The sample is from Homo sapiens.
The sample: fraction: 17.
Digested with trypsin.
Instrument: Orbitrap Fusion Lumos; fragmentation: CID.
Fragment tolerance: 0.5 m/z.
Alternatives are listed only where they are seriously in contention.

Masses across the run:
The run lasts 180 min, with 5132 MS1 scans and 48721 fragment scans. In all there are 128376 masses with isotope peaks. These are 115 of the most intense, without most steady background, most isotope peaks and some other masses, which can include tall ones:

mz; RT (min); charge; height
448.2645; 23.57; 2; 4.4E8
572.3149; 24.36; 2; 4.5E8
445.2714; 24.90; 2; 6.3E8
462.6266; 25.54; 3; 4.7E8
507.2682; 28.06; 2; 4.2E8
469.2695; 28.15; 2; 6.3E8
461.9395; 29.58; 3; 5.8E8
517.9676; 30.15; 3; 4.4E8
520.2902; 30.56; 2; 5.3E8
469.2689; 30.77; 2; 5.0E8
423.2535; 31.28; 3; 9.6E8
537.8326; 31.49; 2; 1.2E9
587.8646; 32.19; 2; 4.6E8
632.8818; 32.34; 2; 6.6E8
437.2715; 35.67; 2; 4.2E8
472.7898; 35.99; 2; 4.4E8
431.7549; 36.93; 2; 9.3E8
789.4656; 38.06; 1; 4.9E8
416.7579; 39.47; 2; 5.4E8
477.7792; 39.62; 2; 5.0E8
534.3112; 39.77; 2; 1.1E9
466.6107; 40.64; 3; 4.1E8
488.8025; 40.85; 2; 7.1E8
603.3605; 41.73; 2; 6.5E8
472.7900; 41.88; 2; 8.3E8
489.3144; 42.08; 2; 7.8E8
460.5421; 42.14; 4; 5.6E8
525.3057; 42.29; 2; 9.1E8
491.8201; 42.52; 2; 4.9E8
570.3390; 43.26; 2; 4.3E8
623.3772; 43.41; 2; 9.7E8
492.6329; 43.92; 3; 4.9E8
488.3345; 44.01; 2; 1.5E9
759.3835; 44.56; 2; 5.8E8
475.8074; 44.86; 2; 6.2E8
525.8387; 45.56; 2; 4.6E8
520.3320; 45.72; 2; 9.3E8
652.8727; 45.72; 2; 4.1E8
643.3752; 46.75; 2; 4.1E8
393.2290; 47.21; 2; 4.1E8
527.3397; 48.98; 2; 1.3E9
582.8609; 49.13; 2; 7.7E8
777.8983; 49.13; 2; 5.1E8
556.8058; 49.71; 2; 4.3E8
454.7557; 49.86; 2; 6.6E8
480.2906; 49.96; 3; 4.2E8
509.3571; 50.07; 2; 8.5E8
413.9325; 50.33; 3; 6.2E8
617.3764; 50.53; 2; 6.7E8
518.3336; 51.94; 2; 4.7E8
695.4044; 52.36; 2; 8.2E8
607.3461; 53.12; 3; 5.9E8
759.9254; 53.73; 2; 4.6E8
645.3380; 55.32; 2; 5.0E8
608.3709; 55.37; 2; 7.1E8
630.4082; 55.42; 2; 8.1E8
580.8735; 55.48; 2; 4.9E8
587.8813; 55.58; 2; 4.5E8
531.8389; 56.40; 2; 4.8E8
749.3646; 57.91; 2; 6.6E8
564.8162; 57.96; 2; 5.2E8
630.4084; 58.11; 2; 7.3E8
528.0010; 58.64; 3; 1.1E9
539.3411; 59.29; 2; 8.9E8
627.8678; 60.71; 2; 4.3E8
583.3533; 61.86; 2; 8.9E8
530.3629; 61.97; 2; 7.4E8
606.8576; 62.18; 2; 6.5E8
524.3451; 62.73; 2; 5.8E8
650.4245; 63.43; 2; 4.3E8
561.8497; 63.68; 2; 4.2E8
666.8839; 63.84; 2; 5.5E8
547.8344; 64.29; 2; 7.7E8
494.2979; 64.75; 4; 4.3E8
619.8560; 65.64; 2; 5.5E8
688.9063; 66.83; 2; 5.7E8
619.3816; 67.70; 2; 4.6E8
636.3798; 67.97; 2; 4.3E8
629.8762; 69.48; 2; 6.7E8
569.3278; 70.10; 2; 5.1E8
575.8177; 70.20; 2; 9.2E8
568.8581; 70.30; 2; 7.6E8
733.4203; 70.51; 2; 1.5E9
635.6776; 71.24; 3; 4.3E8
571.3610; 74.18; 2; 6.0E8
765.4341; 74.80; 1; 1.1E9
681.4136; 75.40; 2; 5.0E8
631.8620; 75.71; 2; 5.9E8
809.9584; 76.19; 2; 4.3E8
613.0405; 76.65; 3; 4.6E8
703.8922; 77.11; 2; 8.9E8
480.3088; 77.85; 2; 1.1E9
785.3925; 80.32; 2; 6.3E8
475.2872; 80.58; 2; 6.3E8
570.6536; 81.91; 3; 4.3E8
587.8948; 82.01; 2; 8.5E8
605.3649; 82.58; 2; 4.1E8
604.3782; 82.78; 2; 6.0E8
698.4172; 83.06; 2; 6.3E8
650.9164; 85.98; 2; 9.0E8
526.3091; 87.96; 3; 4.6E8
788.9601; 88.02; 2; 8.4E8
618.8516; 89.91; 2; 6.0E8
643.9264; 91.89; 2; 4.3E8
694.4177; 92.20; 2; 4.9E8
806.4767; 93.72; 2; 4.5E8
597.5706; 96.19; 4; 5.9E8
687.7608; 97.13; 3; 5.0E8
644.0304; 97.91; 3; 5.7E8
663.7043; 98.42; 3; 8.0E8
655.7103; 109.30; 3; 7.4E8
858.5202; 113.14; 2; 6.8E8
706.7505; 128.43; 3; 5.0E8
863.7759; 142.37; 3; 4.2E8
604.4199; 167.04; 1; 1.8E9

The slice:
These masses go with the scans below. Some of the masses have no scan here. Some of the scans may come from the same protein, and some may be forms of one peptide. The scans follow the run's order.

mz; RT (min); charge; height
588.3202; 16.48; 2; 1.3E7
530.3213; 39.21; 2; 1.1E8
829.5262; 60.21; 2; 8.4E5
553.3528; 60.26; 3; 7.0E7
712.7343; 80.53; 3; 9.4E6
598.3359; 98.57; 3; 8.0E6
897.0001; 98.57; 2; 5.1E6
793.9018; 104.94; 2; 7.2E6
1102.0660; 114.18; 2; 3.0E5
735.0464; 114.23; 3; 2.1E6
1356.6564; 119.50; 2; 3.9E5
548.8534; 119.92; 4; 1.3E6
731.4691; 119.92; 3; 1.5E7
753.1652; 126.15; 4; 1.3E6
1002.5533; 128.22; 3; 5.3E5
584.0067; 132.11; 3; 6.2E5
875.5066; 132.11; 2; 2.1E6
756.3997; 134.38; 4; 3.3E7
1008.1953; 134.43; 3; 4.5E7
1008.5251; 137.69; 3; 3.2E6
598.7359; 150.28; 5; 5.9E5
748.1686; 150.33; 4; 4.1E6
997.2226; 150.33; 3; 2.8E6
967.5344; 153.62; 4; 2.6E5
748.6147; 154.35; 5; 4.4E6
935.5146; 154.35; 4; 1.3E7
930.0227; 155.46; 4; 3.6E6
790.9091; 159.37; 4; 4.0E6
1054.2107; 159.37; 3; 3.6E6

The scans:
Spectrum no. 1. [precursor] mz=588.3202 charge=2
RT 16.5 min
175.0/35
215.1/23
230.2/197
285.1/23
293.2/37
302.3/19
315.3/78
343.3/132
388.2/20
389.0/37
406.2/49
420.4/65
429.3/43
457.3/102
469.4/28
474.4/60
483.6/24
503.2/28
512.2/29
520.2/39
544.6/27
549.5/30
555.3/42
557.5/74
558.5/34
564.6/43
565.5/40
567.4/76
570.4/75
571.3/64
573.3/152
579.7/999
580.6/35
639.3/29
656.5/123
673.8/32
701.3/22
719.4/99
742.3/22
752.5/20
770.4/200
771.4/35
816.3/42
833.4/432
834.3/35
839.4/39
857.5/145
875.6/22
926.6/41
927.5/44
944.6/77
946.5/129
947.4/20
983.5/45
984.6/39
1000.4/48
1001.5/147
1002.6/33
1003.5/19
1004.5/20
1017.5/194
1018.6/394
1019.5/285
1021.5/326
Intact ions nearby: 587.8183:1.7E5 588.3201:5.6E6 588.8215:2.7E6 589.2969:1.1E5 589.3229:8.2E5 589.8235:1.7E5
Possible peptides:
* (+229.16)-LNQANSSGR, 99%
From: Centrosomal protein of 41 kDa (CEP41, Q9BYV8)
Peak identities: y1 at 175.0 | y4 at 406.2 | y5 at 520.2 | y7 at 719.4 | y8 at 833.4 | b1 at 343.3 | b2 at 457.3 | b4 at 656.5 | b5 at 770.4 | b6 at 857.5 | b7 at 944.6 | b8 at 1001.5 | y2-NH3 at 215.1 | y3-NH3 at 302.3 | y4-H2O at 388.2 | y5-NH3 at 503.2 | y6-H2O at 573.3 | y7-H2O at 701.3 | y8-NH3 at 816.3 | b3-H2O at 567.4 | b4-NH3 at 639.3 | b6-H2O at 839.4 | b7-H2O at 926.6 | b7-NH3 at 927.5 | b8-H2O at 983.5 | a1 at 315.3 | a2 at 429.3 | a3 at 557.5 | precursor-H2O^2 at 579.7 | b5 iso1 at 771.4 | y8 iso1 at 834.3 | b8 iso1 at 1002.6

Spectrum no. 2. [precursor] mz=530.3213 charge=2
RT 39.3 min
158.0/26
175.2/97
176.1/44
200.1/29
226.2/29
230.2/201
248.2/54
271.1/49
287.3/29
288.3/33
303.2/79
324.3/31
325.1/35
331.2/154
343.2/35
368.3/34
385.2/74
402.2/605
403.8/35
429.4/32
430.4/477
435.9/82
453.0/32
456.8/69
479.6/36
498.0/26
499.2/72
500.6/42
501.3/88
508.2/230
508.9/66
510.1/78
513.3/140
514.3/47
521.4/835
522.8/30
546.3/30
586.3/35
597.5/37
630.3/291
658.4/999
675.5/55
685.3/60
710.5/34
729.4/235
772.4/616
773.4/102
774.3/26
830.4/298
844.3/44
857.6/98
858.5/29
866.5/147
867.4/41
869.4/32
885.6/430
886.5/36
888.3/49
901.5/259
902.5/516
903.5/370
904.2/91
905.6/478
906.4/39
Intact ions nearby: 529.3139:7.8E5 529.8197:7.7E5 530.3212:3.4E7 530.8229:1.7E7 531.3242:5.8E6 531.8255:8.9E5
Possible peptides:
* (+229.16)-TVVENIR, 65%
From: Nuclear pore complex protein Nup107 (NUP107, P57740), if the peptide is right
Peak identities: y1 at 175.2 | y2 at 288.3 | y3 at 402.2 | y5 at 630.3 | y6 at 729.4 | b1 at 331.2 | b2 at 430.4 | b4 at 658.4 | b5 at 772.4 | b6 at 885.6 | y1-NH3 at 158.0 | y2-NH3 at 271.1 | y3-NH3 at 385.2 | y4-H2O at 513.3 | a1 at 303.2 | a3 at 501.3 | a6 at 857.6 | precursor-H2O^2 at 521.4 | b5 iso1 at 773.4 | b6 iso1 at 886.5

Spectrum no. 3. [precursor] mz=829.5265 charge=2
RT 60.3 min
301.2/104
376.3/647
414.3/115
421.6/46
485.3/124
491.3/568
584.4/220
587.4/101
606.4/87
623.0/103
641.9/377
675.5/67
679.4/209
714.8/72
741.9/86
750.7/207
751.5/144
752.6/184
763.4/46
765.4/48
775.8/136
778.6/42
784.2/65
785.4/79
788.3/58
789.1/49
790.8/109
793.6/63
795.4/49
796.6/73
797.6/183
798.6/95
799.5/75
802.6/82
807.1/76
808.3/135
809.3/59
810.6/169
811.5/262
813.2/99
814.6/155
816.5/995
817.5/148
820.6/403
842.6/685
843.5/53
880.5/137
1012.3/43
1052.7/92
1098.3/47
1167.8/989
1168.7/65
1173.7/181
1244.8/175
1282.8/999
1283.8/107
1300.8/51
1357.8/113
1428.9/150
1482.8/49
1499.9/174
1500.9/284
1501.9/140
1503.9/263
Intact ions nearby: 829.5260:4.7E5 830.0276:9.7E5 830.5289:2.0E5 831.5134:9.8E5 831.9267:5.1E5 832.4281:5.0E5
Possible peptides:
* (+229.16)-ALAK(+229.16)PLDDK(+229.16), 99%
From: MMS19 nucleotide excision repair protein homolog (MMS19, Q96T76)
Peak identities: y1 at 376.3 | y2 at 491.3 | y3 at 606.4 | y5 at 816.5 | y6 at 1173.7 | y6^2 at 587.4 | y7 at 1244.8 | y7^2 at 623.0 | y8 at 1357.8 | y8^2 at 679.4 | b1 at 301.2 | b2 at 414.3 | b3 at 485.3 | b4 at 842.6 | b6 at 1052.7 | b7 at 1167.8 | b7^2 at 584.4 | b8 at 1282.8 | b8^2 at 641.9 | a4 at 814.6 | precursor-H2O^2 at 820.6 | y5 iso1 at 817.5 | b4 iso1 at 843.5 | b7 iso1 at 1168.7 | b8 iso1 at 1283.8

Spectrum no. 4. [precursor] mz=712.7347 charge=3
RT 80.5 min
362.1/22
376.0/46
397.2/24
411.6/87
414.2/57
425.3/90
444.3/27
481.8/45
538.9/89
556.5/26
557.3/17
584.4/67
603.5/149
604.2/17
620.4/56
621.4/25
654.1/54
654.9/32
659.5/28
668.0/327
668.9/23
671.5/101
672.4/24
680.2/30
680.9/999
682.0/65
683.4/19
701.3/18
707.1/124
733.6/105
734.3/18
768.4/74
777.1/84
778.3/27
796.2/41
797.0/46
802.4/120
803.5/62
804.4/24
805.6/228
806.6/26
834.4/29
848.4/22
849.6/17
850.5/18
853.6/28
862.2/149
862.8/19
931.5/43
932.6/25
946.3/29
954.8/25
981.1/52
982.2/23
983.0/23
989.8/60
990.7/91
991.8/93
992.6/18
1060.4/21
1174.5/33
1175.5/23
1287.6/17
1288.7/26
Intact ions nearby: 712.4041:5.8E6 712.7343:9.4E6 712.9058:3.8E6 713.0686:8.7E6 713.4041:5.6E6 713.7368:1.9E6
Possible peptides:
* (+229.16)-K(+229.16)YVLNEEMSGLPAAR, 99%
From: Fatty acyl-CoA reductase 1 (FAR1, Q8WVX9)
Peak identities: y4 at 414.2 | y6 at 584.4 | y7 at 671.5 | y8 at 802.4 | y9 at 931.5 | y10 at 1060.4 | y11 at 1174.5 | y12 at 1287.6 | b3^2 at 425.3 | b5^2 at 538.9 | b6^2 at 603.5 | b7^2 at 668.0 | b9^2 at 777.1 | b10^2 at 805.6 | b11^2 at 862.2 | b13^2 at 946.3 | b8^2 or b2-NH3 at 733.6 | precursor-H2O^3 at 707.1 | y7 iso1 at 672.4 | y8 iso1 at 803.5 | y9 iso1 at 932.6 | y11 iso1 at 1175.5

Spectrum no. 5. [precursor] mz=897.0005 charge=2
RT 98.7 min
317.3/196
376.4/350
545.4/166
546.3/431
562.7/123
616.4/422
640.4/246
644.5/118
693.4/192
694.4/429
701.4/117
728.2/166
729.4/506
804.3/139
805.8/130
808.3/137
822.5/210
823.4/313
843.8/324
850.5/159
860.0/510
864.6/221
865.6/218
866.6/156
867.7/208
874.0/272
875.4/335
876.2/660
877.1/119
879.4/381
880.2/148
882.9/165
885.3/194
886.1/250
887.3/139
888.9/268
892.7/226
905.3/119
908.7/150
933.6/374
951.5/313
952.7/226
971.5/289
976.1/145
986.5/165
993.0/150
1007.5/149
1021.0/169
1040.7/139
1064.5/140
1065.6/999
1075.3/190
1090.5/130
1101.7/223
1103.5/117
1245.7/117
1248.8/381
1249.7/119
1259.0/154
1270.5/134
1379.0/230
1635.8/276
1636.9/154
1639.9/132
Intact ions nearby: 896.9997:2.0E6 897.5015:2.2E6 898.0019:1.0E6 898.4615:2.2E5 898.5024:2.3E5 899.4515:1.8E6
Possible peptides:
* (+229.16)-SVEAILEESTEK(+229.16), 99%
From: Ubiquitin carboxyl-terminal hydrolase 47 (USP47, Q96K76)
Peak identities: y1 at 376.4 | y4 at 693.4 | y5 at 822.5 | y6 at 951.5 | y7 at 1064.5 | y9 at 1248.8 | b1 at 317.3 | b3 at 545.4 | b4 at 616.4 | b5 at 729.4 | b7 at 971.5 | a5 at 701.4 | y6 iso1 at 952.7 | y9 iso1 at 1249.7

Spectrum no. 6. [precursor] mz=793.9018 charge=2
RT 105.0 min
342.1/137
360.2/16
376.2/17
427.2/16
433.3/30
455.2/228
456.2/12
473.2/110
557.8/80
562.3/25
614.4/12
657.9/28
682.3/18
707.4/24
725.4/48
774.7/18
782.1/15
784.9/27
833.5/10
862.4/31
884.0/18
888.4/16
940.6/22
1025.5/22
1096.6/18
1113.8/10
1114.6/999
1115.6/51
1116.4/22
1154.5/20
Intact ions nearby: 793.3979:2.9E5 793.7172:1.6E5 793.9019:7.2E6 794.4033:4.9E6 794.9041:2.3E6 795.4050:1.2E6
Possible peptides:
* (+42.01)-MVSIPEYYEGK(+229.16), 99%
From: Fatty acyl-CoA reductase 1 (FAR1, Q8WVX9)
Peak identities: y2 at 433.3 | y3 at 562.3 | y4 at 725.4 | y7 at 1114.6 | y7^2 at 557.8 | y9^2 at 657.9 | b3 at 360.2 | b4 at 473.2 | b7 at 862.4 | b8 at 1025.5 | b9 at 1154.5 | y7-H2O at 1096.6 | b3-H2O at 342.1 | b4-H2O at 455.2 | precursor-H2O^2 at 784.9 | b4-H2O iso1 at 456.2 | y7 iso1 at 1115.6

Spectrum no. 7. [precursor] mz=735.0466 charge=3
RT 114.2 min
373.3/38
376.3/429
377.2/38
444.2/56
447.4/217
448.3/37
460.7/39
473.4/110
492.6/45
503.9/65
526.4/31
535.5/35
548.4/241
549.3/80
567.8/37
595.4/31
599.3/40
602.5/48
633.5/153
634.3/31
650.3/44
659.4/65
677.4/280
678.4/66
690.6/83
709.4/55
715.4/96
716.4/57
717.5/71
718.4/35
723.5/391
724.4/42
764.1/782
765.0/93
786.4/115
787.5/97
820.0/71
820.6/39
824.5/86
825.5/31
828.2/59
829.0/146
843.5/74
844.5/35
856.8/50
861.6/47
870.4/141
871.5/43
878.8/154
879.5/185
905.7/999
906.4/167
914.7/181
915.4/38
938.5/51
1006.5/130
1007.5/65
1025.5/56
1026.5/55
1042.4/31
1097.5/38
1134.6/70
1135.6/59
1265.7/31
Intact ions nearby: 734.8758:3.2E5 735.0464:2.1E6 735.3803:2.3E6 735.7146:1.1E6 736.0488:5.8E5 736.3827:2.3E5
Possible peptides:
* (+229.16)-EGWLAGYQMNFETAK(+229.16), 99%
From: Non-selective voltage-gated ion channel VDAC1 (VDAC1, P21796)
Peak identities: y1 at 376.3 | y2 at 447.4 | y3 at 548.4 | y4 at 677.4 | y5 at 824.5 | y6 at 938.5 | y7^2 at 535.5 | y8^2 at 599.3 | y10^2 at 709.4 | b3 at 602.5 | b4 at 715.4 | b5 at 786.4 | b6 at 843.5 | b7 at 1006.5 | b7^2 at 503.9 | b8 at 1134.6 | b8^2 at 567.8 | b9 at 1265.7 | b9^2 at 633.5 | b10^2 at 690.6 | b11^2 at 764.1 | b13^2 at 878.8 | b14^2 at 914.7 | y4-H2O at 659.4 | b14-H2O^2 at 905.7 | y1 iso1 at 377.2 | y2 iso1 at 448.3 | y3 iso1 at 549.3 | y4 iso1 at 678.4 | b4 iso1 at 716.4 | b6 iso1 at 844.5 | b7 iso1 at 1007.5 | b8 iso1 at 1135.6

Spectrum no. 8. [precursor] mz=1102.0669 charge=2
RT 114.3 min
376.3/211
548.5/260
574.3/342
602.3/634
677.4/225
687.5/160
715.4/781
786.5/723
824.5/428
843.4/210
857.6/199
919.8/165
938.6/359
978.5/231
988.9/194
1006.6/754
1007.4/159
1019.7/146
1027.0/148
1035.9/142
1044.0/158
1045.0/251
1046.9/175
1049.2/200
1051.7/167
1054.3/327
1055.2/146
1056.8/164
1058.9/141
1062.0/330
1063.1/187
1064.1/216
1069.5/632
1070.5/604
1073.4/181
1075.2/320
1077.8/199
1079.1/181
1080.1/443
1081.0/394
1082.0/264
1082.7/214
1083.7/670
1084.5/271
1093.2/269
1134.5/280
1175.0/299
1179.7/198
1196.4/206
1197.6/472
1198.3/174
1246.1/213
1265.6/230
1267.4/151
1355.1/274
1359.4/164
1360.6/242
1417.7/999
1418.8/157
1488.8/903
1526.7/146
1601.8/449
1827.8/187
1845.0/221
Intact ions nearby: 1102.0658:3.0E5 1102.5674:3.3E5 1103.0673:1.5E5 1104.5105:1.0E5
Same neutral mass as scan 7, at another charge and at about the same time. The peaks in common include scan 7's b7, b8, b9, y1, y3, y4, y5 and y6.
Possible peptides:
* (+229.16)-EGWLAGYQMNFETAK(+229.16), 99%
From: Non-selective voltage-gated ion channel VDAC1 (VDAC1, P21796)
Peak identities: y1 at 376.3 | y3 at 548.5 | y4 at 677.4 | y5 at 824.5 | y6 at 938.6 | y7 at 1069.5 | y8 at 1197.6 | y9 at 1360.6 | y10 at 1417.7 | y11 at 1488.8 | y12 at 1601.8 | y14 at 1845.0 | b3 at 602.3 | b4 at 715.4 | b5 at 786.5 | b6 at 843.4 | b7 at 1006.6 | b8 at 1134.5 | b9 at 1265.6 | b11 at 1526.7 | b14 at 1827.8 | y8-H2O at 1179.7 | a3 at 574.3 | a7 at 978.5 | precursor-H2O^2 at 1093.2 | b7 iso1 at 1007.4 | y10 iso1 at 1418.8

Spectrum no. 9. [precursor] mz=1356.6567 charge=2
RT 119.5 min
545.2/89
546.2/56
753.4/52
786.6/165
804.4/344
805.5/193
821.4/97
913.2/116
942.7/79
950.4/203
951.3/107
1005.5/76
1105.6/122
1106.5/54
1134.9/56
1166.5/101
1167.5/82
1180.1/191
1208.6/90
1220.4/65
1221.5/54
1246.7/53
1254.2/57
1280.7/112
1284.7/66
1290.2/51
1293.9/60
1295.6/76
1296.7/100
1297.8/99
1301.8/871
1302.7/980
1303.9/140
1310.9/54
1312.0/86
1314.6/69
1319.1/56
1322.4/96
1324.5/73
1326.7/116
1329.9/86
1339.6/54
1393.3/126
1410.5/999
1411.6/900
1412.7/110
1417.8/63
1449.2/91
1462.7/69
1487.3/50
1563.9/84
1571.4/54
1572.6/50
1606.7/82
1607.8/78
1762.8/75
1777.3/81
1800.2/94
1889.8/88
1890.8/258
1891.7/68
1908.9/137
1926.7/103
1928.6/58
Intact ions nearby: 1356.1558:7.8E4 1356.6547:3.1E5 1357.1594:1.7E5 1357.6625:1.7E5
Possible peptides:
* (+229.16)-WEFEESEEDPVTSIPYQLQR as its M+1 isotope, 85%
From: Ubiquitin carboxyl-terminal hydrolase 47 (USP47, Q96K76)
Peak identities: y6 at 804.4 | y9 at 1105.6 | y11 at 1301.8 | y16 at 1890.8 | b2 at 545.2 | b4 at 821.4 | b5 at 950.4 | b7 at 1166.5 | b8 at 1295.6 | b9 at 1410.5 | b11 at 1606.7 | y11-NH3 at 1284.7 | b14-H2O at 1889.8 | y6 iso1 at 805.5 | b5 iso1 at 951.3 | y9 iso1 at 1106.5 | b7 iso1 at 1167.5 | b9 iso1 at 1411.6 | b11 iso1 at 1607.8 | y16 iso1 at 1891.7

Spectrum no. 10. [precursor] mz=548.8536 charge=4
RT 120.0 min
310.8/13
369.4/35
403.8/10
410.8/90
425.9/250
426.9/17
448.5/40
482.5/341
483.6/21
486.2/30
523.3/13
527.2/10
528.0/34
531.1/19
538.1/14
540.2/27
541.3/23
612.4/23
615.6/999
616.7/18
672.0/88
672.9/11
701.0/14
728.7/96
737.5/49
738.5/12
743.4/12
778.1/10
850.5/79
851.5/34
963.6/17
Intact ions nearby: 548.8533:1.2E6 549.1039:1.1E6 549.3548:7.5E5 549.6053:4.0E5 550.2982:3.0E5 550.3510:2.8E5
Possible peptides:
* (+229.16)-LPTPVLLPYK(+229.16)PQVIR, 90%
From: MMS19 nucleotide excision repair protein homolog (MMS19, Q96T76)
Peak identities: y5 at 612.4 | y8^2 at 615.6 | y8^3 at 410.8 | y9^2 at 672.0 | y9^3 at 448.5 | y10^2 at 728.7 | y10^3 at 486.2 | b5 at 737.5 | b6 at 850.5 | b6^2 at 425.9 | b7 at 963.6 | b7^2 at 482.5 | b5 iso1 at 738.5 | b6 iso1 at 851.5

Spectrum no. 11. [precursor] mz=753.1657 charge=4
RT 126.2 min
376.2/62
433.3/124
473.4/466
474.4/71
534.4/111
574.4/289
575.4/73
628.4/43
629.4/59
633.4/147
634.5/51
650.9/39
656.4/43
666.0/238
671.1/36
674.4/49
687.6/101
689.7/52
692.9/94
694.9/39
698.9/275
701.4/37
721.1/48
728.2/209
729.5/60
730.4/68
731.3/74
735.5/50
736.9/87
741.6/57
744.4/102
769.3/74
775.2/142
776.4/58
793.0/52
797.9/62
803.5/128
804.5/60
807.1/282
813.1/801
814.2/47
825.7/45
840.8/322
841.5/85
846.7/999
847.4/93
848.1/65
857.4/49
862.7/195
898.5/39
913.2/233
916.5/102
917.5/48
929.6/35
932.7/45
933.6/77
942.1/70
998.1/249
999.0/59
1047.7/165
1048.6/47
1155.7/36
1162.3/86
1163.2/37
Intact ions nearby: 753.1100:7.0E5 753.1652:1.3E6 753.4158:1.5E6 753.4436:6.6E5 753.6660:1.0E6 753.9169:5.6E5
Possible peptides:
* (+229.16)-K(+229.16)LIDSLEW(+3.99)M(+15.99)DDGLVNDITPK(+229.16), 80%
From: Fatty acyl-CoA reductase 1 (FAR1, Q8WVX9), if the peptide is right
Peak identities: y1 at 376.2 | y2 at 473.4 | y3 at 574.4 | y4 at 687.6 | y6 at 916.5 | y10^2 at 650.9 | y18^2 at 1155.7 | b11^2 at 913.2 | b14^2 at 1047.7 | b16^2 at 1162.3 | b10-H2O^2 at 846.7 | y15^2 or b13^2 at 998.1 | y2 iso1 at 474.4 | y3 iso1 at 575.4 | y6 iso1 at 917.5

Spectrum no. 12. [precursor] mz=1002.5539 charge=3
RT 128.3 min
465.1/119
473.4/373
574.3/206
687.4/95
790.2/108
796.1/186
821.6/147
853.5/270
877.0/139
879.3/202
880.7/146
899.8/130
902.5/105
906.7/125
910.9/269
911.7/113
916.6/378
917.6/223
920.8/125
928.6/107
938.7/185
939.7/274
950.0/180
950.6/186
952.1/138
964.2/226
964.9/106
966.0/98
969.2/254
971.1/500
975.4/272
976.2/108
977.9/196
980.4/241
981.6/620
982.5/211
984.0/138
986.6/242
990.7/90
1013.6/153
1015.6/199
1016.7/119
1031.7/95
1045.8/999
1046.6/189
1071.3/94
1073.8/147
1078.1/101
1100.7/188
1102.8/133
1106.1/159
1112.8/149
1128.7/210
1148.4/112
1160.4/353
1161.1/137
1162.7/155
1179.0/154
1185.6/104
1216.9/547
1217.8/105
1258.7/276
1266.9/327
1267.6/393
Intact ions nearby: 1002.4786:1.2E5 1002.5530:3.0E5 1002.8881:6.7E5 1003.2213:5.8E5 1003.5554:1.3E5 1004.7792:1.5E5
Possible peptides:
* (+229.16)-K(+229.16)LIDSLEWM(+15.99)DDGLVNDITPK(+229.16), 99%
From: Fatty acyl-CoA reductase 1 (FAR1, Q8WVX9)
Peak identities: y2 at 473.4 | y3 at 574.3 | y4 at 687.4 | y6 at 916.6 | y8 at 1128.7 | y9 at 1185.6 | b4 at 928.6 | b4^2 at 465.1 | b9^2 at 796.1 | b10^2 at 853.5 | b11^2 at 910.9 | b14^2 at 1045.8 | b15^2 at 1102.8 | b16^2 at 1160.4 | b17^2 at 1216.9 | b18^2 at 1267.6 | b12^2 or y14^2 at 939.7 | y7 or b5 at 1015.6 | y6 iso1 at 917.6

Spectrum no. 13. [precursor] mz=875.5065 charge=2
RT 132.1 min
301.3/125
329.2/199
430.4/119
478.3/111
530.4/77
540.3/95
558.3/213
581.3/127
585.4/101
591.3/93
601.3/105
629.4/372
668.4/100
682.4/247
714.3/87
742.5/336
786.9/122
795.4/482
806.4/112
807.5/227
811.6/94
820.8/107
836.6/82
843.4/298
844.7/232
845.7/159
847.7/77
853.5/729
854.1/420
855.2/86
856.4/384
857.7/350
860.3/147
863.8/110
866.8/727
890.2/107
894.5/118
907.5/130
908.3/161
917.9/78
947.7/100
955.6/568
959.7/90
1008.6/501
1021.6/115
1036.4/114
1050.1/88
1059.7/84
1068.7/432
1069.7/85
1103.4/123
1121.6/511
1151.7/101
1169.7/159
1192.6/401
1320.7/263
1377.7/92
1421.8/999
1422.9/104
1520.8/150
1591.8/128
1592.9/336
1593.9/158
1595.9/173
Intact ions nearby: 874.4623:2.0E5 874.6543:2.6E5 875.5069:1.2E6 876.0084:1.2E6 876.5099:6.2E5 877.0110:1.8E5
Possible peptides:
* (+229.16)-VTQALNVLTTTFGR, 99%
From: Integrator complex assembly factor BRAT1 (BRAT1, Q6PJG6)
Peak identities: y5 at 581.3 | y6 at 682.4 | y7 at 795.4 | y8 at 894.5 | y9 at 1008.6 | y10 at 1121.6 | y11 at 1192.6 | y12 at 1320.7 | y13 at 1421.8 | b1 at 329.2 | b2 at 430.4 | b3 at 558.3 | b4 at 629.4 | b5 at 742.5 | b6 at 856.4 | b7 at 955.6 | b8 at 1068.7 | b9 at 1169.7 | b3-H2O at 540.3 | b9-H2O at 1151.7 | a1 at 301.3 | a3 at 530.4 | a4 at 601.3 | precursor-H2O^2 at 866.8 | b8 iso1 at 1069.7 | y13 iso1 at 1422.9

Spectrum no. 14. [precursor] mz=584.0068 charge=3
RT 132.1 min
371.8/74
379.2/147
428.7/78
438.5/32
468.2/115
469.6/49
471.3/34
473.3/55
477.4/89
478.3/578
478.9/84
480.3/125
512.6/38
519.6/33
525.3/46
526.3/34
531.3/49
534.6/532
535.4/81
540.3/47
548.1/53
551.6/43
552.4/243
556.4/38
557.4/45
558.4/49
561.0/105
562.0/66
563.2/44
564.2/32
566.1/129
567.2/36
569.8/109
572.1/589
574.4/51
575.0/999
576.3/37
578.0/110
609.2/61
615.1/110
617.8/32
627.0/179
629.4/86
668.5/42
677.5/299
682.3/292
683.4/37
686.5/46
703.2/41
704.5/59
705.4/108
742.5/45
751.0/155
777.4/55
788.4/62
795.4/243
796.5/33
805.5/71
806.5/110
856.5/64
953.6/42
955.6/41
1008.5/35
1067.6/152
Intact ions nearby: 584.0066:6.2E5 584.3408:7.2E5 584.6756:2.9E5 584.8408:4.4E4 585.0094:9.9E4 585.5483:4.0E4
The same neutral mass as scan 13, at another charge and at about the same time. Recurring here: scan 13's b3, b4, b5, b6, b7, y6, y7 and y9.
Possible peptides:
* (+229.16)-VTQALNVLTTTFGR, 99%
From: Integrator complex assembly factor BRAT1 (BRAT1, Q6PJG6)
Peak identities: y3 at 379.2 | y4 at 480.3 | y6 at 682.3 | y7 at 795.4 | y9 at 1008.5 | b3 at 558.4 | b4 at 629.4 | b5 at 742.5 | b6 at 856.5 | b7 at 955.6 | b7^2 at 478.3 | b8^2 at 534.6 | b11^2 at 686.5 | b13^2 at 788.4 | y7-H2O at 777.4 | y10-H2O^2 at 552.4 | b3-H2O at 540.3 | b10-H2O^2 at 627.0 | b11-H2O^2 at 677.5 | b12-H2O^2 at 751.0 | precursor-H2O^3 at 578.0 | y6 iso1 at 683.4 | y7 iso1 at 796.5

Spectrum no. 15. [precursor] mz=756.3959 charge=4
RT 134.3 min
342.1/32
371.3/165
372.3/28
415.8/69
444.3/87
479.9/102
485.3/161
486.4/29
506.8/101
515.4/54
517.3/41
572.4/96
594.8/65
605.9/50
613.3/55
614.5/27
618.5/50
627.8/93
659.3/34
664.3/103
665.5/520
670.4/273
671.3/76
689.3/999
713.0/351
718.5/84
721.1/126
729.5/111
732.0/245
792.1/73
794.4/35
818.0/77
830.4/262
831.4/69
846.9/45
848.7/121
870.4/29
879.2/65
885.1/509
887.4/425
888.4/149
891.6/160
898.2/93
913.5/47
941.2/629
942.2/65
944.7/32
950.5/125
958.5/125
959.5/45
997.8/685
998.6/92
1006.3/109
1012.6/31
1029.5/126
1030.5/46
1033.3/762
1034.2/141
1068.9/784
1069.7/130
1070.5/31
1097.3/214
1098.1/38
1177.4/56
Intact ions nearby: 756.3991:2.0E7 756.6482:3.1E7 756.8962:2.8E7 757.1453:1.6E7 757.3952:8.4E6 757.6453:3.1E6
Possible peptides:
* (+229.16)-ATVAPEDVSEVIFGHVLAAGC(+57.02)GQNPVR, 99%
From: Acetyl-CoA acetyltransferase, cytosolic (ACAT2, Q9BWD1)
Peak identities: y3 at 371.3 | y4 at 485.3 | y5 at 613.3 | y6 at 670.4 | y7 at 830.4 | y7^2 at 415.8 | y8 at 887.4 | y8^2 at 444.3 | y9 at 958.5 | y9^2 at 479.9 | y10 at 1029.5 | y10^2 at 515.4 | y14^2 at 718.5 | y15^2 at 792.1 | y16^2 at 848.7 | y17^2 at 898.2 | y19^2 at 1006.3 | b4 at 572.4 | b7 at 913.5 | b8 at 1012.6 | b11^2 at 664.3 | b12^2 at 721.1 | b13^2 at 794.4 | b15^2 at 891.6 | b16^2 at 941.2 | b17^2 at 997.8 | b18^2 at 1033.3 | b19^2 at 1068.9 | b20^2 at 1097.3 | y8-NH3 at 870.4 | y3 iso1 at 372.3 | y4 iso1 at 486.4 | y5 iso1 at 614.5 | y6 iso1 at 671.3 | y7 iso1 at 831.4 | y8 iso1 at 888.4 | y9 iso1 at 959.5 | y10 iso1 at 1030.5

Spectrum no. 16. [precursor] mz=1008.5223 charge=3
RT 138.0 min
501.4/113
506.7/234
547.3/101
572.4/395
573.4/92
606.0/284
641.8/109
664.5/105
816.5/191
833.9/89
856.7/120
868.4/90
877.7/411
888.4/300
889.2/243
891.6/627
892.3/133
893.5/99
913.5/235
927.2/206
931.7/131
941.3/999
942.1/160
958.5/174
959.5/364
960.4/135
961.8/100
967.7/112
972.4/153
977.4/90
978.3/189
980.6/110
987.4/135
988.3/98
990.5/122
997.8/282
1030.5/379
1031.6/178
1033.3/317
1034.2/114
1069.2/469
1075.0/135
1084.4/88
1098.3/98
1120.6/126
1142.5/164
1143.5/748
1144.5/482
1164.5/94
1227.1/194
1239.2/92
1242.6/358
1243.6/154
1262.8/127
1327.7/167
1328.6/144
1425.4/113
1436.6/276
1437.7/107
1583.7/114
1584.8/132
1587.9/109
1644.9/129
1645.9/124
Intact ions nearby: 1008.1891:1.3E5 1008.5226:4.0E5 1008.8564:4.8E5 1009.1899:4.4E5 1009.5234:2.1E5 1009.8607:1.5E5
Relative to scan 15, the neutral mass is about 0.99 Da heavier. Shared peaks include scan 15's b4, b7, b15^2, b16^2 and b18^2.
Possible peptides:
* (+229.16)-ATVAPEDVSEVIFGHVLAAGC(+57.02)GQN(+0.98)PVR, 55%
* (+229.16)-ATVAPEDVSEVIFGHVLAAGC(+57.02)GQ(+0.98)NPVR, 40%
From: Acetyl-CoA acetyltransferase, cytosolic (ACAT2, Q9BWD1)
Peak identities (best match): y8 at 888.4 | y9 at 959.5 | y10 at 1030.5 | y11 at 1143.5 | y12 at 1242.6 | y14 at 1436.6 | y15 at 1583.7 | b3 at 501.4 | b4 at 572.4 | b7 at 913.5 | b11 at 1327.7 | b13 at 1587.9 | b14 at 1644.9 | b15^2 at 891.6 | b16^2 at 941.3 | b18^2 at 1033.3 | b26^2 at 1425.4 | b4 iso1 at 573.4 | y9 iso1 at 960.4 | y10 iso1 at 1031.6 | y11 iso1 at 1144.5 | y12 iso1 at 1243.6 | b11 iso1 at 1328.6 | y14 iso1 at 1437.7 | y15 iso1 at 1584.8 | b14 iso1 at 1645.9

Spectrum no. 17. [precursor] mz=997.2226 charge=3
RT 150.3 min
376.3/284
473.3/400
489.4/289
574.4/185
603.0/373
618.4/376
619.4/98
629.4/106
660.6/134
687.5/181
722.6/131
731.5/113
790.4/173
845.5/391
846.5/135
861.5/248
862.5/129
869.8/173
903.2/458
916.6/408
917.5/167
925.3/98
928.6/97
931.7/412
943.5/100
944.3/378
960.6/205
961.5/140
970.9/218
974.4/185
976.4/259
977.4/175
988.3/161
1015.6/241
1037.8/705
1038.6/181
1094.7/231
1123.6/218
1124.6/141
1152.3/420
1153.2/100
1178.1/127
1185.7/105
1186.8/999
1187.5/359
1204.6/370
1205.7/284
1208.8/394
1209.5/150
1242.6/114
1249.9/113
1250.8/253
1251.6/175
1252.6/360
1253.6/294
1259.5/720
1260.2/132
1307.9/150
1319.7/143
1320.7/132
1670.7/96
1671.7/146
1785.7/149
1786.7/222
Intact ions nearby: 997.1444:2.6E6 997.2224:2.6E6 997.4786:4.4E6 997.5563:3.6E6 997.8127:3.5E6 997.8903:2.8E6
Against scan 12, the neutral mass is about 15.99 Da lighter. Recurring here: scan 12's b4, y2, y3, y4, y6 and y9. Moved by the same mass, divided by the ion's charge: scan 12's b10^2 to 845.5, b11^2 to 903.2, b14^2 to 1037.8, b15^2 to 1094.7, b16^2 to 1152.3.
Possible peptides:
* (+229.16)-K(+229.16)LIDSLEWMDDGLVNDITPK(+229.16), 99%
From: Fatty acyl-CoA reductase 1 (FAR1, Q8WVX9)
Peak identities: y1 at 376.3 | y2 at 473.3 | y3 at 574.4 | y4 at 687.5 | y6 at 916.6 | y9 at 1185.7 | b4 at 928.6 | b7^2 at 629.4 | b8^2 at 722.6 | b10^2 at 845.5 | b11^2 at 903.2 | b14^2 at 1037.8 | b15^2 at 1094.7 | b16^2 at 1152.3 | b17^2 at 1208.8 | b18^2 at 1259.5 | b19^2 at 1307.9 | y14^2 or b12^2 at 931.7 | y15^2 or b13^2 at 988.3 | y7 or b5 at 1015.6 | y6 iso1 at 917.5

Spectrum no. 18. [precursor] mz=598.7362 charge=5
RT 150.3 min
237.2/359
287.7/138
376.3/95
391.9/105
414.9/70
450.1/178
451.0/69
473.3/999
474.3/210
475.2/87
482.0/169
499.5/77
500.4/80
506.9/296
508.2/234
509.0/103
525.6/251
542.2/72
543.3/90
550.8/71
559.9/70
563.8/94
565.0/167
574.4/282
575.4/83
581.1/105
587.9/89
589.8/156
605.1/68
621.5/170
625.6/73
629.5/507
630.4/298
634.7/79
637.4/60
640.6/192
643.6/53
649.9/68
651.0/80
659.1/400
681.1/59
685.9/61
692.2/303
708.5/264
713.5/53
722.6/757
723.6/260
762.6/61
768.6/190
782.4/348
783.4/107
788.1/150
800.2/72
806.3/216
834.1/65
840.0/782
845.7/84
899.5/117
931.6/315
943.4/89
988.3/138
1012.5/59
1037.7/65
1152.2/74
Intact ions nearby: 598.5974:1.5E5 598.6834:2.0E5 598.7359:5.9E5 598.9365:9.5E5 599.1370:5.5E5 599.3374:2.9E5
The same neutral mass as scan 17, in a different charge state and at about the same time. Shared peaks include scan 17's b7^2, b8^2, b10^2, b14^2, b16^2, y1, y2 and y3.
Possible peptides:
* (+229.16)-K(+229.16)LIDSLEWMDDGLVNDITPK(+229.16), 99%
From: Fatty acyl-CoA reductase 1 (FAR1, Q8WVX9)
Peak identities: y1 at 376.3 | y2 at 473.3 | y2^2 at 237.2 | y3 at 574.4 | y3^2 at 287.7 | y10^2 at 651.0 | y11^2 at 708.5 | b7^2 at 629.5 | b8^2 at 722.6 | b9^2 at 788.1 | b10^2 at 845.7 | b14^2 at 1037.7 | b16^2 at 1152.2 | y6-NH3 at 899.5 | b5^2 or y7^2 at 508.2 | b6^2 or y8^2 at 565.0 | y14^2 or b12^2 at 931.6 | y15^2 or b13^2 at 988.3 | y2 iso1 at 474.3 | y3 iso1 at 575.4

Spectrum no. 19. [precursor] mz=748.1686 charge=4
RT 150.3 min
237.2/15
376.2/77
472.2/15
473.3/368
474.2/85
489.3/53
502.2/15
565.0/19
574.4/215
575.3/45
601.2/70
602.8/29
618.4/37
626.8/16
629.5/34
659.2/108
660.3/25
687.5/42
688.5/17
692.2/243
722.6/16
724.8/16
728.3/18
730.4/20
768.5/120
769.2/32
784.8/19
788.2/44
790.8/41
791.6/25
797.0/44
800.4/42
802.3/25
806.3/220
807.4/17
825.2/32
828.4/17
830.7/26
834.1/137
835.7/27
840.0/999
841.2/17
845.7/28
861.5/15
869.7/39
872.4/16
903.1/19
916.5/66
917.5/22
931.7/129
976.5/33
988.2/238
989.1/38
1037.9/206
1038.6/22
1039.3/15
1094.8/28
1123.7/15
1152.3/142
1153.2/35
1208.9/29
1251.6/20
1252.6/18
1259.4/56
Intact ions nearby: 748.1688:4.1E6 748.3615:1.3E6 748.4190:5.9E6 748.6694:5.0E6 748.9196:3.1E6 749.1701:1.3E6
Same neutral mass as scan 18, in a different charge state and at about the same time. The peaks in common include that scan's b7^2, b9^2, b10^2, b14^2, b16^2, y1, y2 and y3.
Possible peptides:
* (+229.16)-K(+229.16)LIDSLEWMDDGLVNDITPK(+229.16), 99%
From: Fatty acyl-CoA reductase 1 (FAR1, Q8WVX9)
Peak identities: y1 at 376.2 | y2 at 473.3 | y3 at 574.4 | y4 at 687.5 | y5 at 802.3 | y6 at 916.5 | b7^2 at 629.5 | b9^2 at 788.2 | b10^2 at 845.7 | b14^2 at 1037.9 | b15^2 at 1094.8 | b16^2 at 1152.3 | b17^2 at 1208.9 | b18^2 at 1259.4 | b12^2 or y14^2 at 931.7 | b13^2 or y15^2 at 988.2 | y2 iso1 at 474.2 | y3 iso1 at 575.3 | y4 iso1 at 688.5 | y6 iso1 at 917.5

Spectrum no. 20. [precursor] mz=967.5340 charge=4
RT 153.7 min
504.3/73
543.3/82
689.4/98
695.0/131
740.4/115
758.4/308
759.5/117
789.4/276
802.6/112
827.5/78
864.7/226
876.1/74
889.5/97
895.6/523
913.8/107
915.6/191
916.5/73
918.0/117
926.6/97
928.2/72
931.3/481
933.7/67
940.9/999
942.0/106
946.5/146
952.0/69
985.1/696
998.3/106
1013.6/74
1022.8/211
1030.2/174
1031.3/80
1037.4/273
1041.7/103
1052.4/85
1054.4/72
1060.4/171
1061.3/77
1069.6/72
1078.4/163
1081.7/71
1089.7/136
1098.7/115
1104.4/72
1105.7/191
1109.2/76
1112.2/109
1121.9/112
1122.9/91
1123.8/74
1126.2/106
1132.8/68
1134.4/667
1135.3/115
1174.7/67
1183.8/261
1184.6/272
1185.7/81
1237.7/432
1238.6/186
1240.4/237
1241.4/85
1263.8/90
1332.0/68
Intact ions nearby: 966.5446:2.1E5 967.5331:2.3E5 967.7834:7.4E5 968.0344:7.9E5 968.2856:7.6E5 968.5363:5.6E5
Possible peptides:
* (+229.16)-ELASQPDVDGFLVGGASLK(+229.16)PEFVDIINAK(+229.16)Q and a sodium ion in place of a proton (+21.982 Da), position not fixed by the fragments, 90%
From: Triosephosphate isomerase (TPI1, P60174)
Peak identities: y2 at 504.3 | y4 at 689.4 | y5 at 802.6 | y6 at 915.6 | y13^2 at 998.3 | y16^2 at 1105.7 | y17^2 at 1134.4 | y18^2 at 1183.8 | y19^2 at 1240.4 | y21^3 at 895.6 | y22^3 at 933.7 | y25^3 at 1037.4 | y27^3 at 1109.2 | y28^3 at 1132.8 | b3 at 543.3 | b5 at 758.4 | b8 at 1069.6 | b9 at 1184.6 | y7-NH3 at 1013.6 | y18-H2O^2 at 1174.7 | b5-H2O at 740.4 | y14^2 or a8 at 1041.7 | b5 iso1 at 759.5 | y6 iso1 at 916.5 | b9 iso1 at 1185.7

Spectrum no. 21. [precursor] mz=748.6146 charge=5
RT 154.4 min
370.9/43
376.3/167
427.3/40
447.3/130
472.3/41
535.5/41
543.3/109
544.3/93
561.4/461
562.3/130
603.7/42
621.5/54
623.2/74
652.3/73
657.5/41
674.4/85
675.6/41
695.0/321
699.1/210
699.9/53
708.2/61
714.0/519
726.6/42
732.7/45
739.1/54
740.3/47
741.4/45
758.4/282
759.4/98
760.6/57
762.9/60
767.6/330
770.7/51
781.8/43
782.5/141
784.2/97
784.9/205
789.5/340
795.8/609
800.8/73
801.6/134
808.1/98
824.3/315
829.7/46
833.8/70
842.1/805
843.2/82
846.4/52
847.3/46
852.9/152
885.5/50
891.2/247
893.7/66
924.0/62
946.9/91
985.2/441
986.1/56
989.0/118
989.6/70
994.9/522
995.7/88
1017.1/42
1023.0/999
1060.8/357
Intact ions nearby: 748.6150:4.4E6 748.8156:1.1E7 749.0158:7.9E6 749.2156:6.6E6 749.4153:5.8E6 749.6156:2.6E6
Relative to scan 20, this peptide measures about 128.07 Da lighter. The peaks in common include that scan's b3 and b5. Moved by the same mass, divided by the ion's charge: scan 20's y2 to 376.3 (y1 here), y4 to 561.4 (y3 here), y5 to 674.4 (y4 here), y21^3 to 852.9 (y20^3 here), y22^3 to 891.2 (y21^3 here).
Possible peptides:
* (+229.16)-ELASQPDVDGFLVGGASLK(+229.16)PEFVDIINAK(+229.16) plus a sodium ion in place of a proton (+21.982 Da), site not determined, 90%
From: Triosephosphate isomerase (TPI1, P60174)
Peak identities: y1 at 376.3 | y2 at 447.3 | y3 at 561.4 | y4 at 674.4 | y10^2 at 699.1 | y16^3 at 714.0 | y20^3 at 852.9 | y21^3 at 891.2 | y24^3 at 994.9 | b2 at 472.3 | b3 at 543.3 | b5 at 758.4 | b16^2 at 893.7 | y4-NH3 at 657.5 | y15^3 or b11^2 at 695.0 | y3 iso1 at 562.3 | y4 iso1 at 675.6 | b5 iso1 at 759.4

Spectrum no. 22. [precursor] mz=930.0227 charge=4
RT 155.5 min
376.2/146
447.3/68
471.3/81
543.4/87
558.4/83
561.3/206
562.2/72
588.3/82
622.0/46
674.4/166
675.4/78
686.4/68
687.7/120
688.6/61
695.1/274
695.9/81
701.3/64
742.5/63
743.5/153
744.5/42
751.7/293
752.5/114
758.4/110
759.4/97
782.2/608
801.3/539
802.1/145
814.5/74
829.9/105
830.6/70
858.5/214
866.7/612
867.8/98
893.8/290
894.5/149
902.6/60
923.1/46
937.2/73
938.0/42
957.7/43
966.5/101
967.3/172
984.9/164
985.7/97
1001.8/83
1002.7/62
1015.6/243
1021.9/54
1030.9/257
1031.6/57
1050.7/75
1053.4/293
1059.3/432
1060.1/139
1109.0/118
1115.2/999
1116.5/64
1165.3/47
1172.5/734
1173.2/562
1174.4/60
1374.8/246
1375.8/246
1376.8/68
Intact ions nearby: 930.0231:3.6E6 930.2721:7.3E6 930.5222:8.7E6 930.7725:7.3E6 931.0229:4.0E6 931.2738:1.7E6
Against scan 21, this peptide measures about 21.97 Da lighter. Shared peaks include scan 21's b3, b5, b16^2, y1, y2, y3 and y4.
Possible peptides:
* (+229.16)-ELASQPDVDGFLVGGASLK(+229.16)PEFVDIINAK(+229.16), 99%
From: Triosephosphate isomerase (TPI1, P60174)
Peak identities: y1 at 376.2 | y2 at 447.3 | y3 at 561.3 | y4 at 674.4 | y6 at 902.6 | y10 at 1374.8 | y11^2 at 866.7 | y12^2 at 923.1 | y13^2 at 966.5 | y15^2 at 1030.9 | y16^2 at 1059.3 | y17^2 at 1109.0 | y18^2 at 1165.3 | b3 at 543.4 | b5 at 758.4 | b13^2 at 801.3 | b14^2 at 829.9 | b16^2 at 893.8 | b17^2 at 937.2 | b19^2 at 1172.5 | y7 or y14^2 at 1001.8 | y3 iso1 at 562.2 | y4 iso1 at 675.4 | y10 iso1 at 1375.8

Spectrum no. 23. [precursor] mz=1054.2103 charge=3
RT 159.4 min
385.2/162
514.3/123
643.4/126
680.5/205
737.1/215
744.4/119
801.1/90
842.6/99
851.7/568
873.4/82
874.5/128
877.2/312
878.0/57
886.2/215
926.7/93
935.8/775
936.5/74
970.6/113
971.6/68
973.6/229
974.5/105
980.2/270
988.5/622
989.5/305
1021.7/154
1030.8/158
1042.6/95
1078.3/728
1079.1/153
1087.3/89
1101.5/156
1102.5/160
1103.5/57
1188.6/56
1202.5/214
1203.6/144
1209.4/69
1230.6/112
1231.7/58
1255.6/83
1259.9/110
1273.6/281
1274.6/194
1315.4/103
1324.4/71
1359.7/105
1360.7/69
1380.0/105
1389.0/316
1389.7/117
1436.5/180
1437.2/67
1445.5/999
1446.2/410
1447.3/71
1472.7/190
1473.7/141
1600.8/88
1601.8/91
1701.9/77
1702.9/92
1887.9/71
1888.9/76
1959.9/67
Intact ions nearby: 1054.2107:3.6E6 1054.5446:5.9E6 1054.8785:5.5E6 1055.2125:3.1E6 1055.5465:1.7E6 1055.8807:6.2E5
Possible peptides:
* (+229.16)-VMVDSLVEQEIQTSVATLDETEELPR, 99%
From: Nuclear pore complex protein Nup107 (NUP107, P57740)
Peak identities: y3 at 385.2 | y4 at 514.3 | y5 at 643.4 | y6 at 744.4 | y7 at 873.4 | y8 at 988.5 | y9 at 1101.5 | y10 at 1202.5 | y11 at 1273.6 | b6 at 874.5 | b7 at 973.6 | b8 at 1102.5 | b9 at 1230.6 | b10 at 1359.7 | b10^2 at 680.5 | b11 at 1472.7 | b11^2 at 737.1 | b12 at 1600.8 | b12^2 at 801.1 | b13 at 1701.9 | b13^2 at 851.7 | b15 at 1887.9 | b16^2 at 980.2 | b17^2 at 1030.8 | b18^2 at 1087.3 | b20^2 at 1209.4 | b21^2 at 1259.9 | b22^2 at 1324.4 | b23^2 at 1389.0 | b24^2 at 1445.5 | y11-H2O at 1255.6 | b13-H2O^2 at 842.6 | b14-H2O^2 at 886.2 | b15-H2O^2 at 935.8 | b18-H2O^2 at 1078.3 | b22-H2O^2 at 1315.4 | b17-H2O^2 or y18-NH3^2 at 1021.7 | b7 iso1 at 974.5 | y8 iso1 at 989.5 | b8 iso1 at 1103.5 | y10 iso1 at 1203.6 | b9 iso1 at 1231.7 | y11 iso1 at 1274.6 | b10 iso1 at 1360.7 | b11 iso1 at 1473.7 | b12 iso1 at 1601.8 | b13 iso1 at 1702.9 | b15 iso1 at 1888.9

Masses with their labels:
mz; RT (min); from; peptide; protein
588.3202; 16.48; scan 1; (+229.16)-LNQANSSGR; CEP41
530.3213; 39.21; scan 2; (+229.16)-TVVENIR (uncertain); NUP107, if the peptide is right
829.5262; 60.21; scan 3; (+229.16)-ALAK(+229.16)PLDDK(+229.16); MMS19
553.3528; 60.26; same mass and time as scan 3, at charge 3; (+229.16)-ALAK(+229.16)PLDDK(+229.16); MMS19
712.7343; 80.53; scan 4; (+229.16)-K(+229.16)YVLNEEMSGLPAAR; FAR1
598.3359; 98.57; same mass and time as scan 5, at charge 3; (+229.16)-SVEAILEESTEK(+229.16); USP47
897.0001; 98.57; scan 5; (+229.16)-SVEAILEESTEK(+229.16); USP47
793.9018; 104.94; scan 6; (+42.01)-MVSIPEYYEGK(+229.16); FAR1
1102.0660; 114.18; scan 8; (+229.16)-EGWLAGYQMNFETAK(+229.16); VDAC1
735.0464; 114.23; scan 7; (+229.16)-EGWLAGYQMNFETAK(+229.16); VDAC1
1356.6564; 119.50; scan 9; (+229.16)-WEFEESEEDPVTSIPYQLQR as its M+1 isotope; USP47
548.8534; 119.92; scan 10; (+229.16)-LPTPVLLPYK(+229.16)PQVIR; MMS19
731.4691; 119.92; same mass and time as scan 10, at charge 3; (+229.16)-LPTPVLLPYK(+229.16)PQVIR; MMS19
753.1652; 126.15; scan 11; (+229.16)-K(+229.16)LIDSLEW(+3.99)M(+15.99)DDGLVNDITPK(+229.16) (uncertain); FAR1, if the peptide is right
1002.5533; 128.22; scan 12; (+229.16)-K(+229.16)LIDSLEWM(+15.99)DDGLVNDITPK(+229.16); FAR1
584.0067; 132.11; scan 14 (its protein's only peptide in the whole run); (+229.16)-VTQALNVLTTTFGR; BRAT1 (rests on one peptide)
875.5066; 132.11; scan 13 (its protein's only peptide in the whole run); (+229.16)-VTQALNVLTTTFGR; BRAT1 (rests on one peptide)
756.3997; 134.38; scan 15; (+229.16)-ATVAPEDVSEVIFGHVLAAGC(+57.02)GQNPVR; ACAT2
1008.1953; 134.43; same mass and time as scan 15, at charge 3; (+229.16)-ATVAPEDVSEVIFGHVLAAGC(+57.02)GQNPVR; ACAT2
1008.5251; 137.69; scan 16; (+229.16)-ATVAPEDVSEVIFGHVLAAGC(+57.02)GQN(+0.98)PVR (site uncertain); ACAT2
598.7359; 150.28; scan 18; (+229.16)-K(+229.16)LIDSLEWMDDGLVNDITPK(+229.16); FAR1
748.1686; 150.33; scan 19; (+229.16)-K(+229.16)LIDSLEWMDDGLVNDITPK(+229.16); FAR1
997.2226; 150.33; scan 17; (+229.16)-K(+229.16)LIDSLEWMDDGLVNDITPK(+229.16); FAR1
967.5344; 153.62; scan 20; (+229.16)-ELASQPDVDGFLVGGASLK(+229.16)PEFVDIINAK(+229.16)Q with a sodium ion in place of a proton (+21.982 Da); the site is not settled; TPI1
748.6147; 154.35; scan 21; (+229.16)-ELASQPDVDGFLVGGASLK(+229.16)PEFVDIINAK(+229.16) and a sodium ion in place of a proton (+21.982 Da), position not fixed by the fragments; TPI1
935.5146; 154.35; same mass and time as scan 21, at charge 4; (+229.16)-ELASQPDVDGFLVGGASLK(+229.16)PEFVDIINAK(+229.16) plus a sodium ion in place of a proton (+21.982 Da), site not determined; TPI1
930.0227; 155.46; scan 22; (+229.16)-ELASQPDVDGFLVGGASLK(+229.16)PEFVDIINAK(+229.16); TPI1
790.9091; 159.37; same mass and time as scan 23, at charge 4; (+229.16)-VMVDSLVEQEIQTSVATLDETEELPR; NUP107
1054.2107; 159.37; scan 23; (+229.16)-VMVDSLVEQEIQTSVATLDETEELPR; NUP107

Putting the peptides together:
- Scans 3 and 10: 2 peptides of MMS19 nucleotide excision repair protein homolog (MMS19, Q96T76). These scans cover residues 984-1007 of its 1030 residues.
- Scans 4, 6, 12, 17, 18 and 19: 3 peptides of Fatty acyl-CoA reductase 1 (FAR1, Q8WVX9). These scans cover residues 1-11, 176-195 and 443-457 of its 515 residues. Scan 11 may belong here too.
- Scans 5 and 9: 2 peptides of Ubiquitin carboxyl-terminal hydrolase 47 (USP47, Q96K76). These scans cover residues 219-238 and 868-879 of its 1375 residues.
- Scans 20, 21 and 22: 2 peptides of Triosephosphate isomerase (TPI1, P60174). These scans cover residues 220-249 of its 249 residues.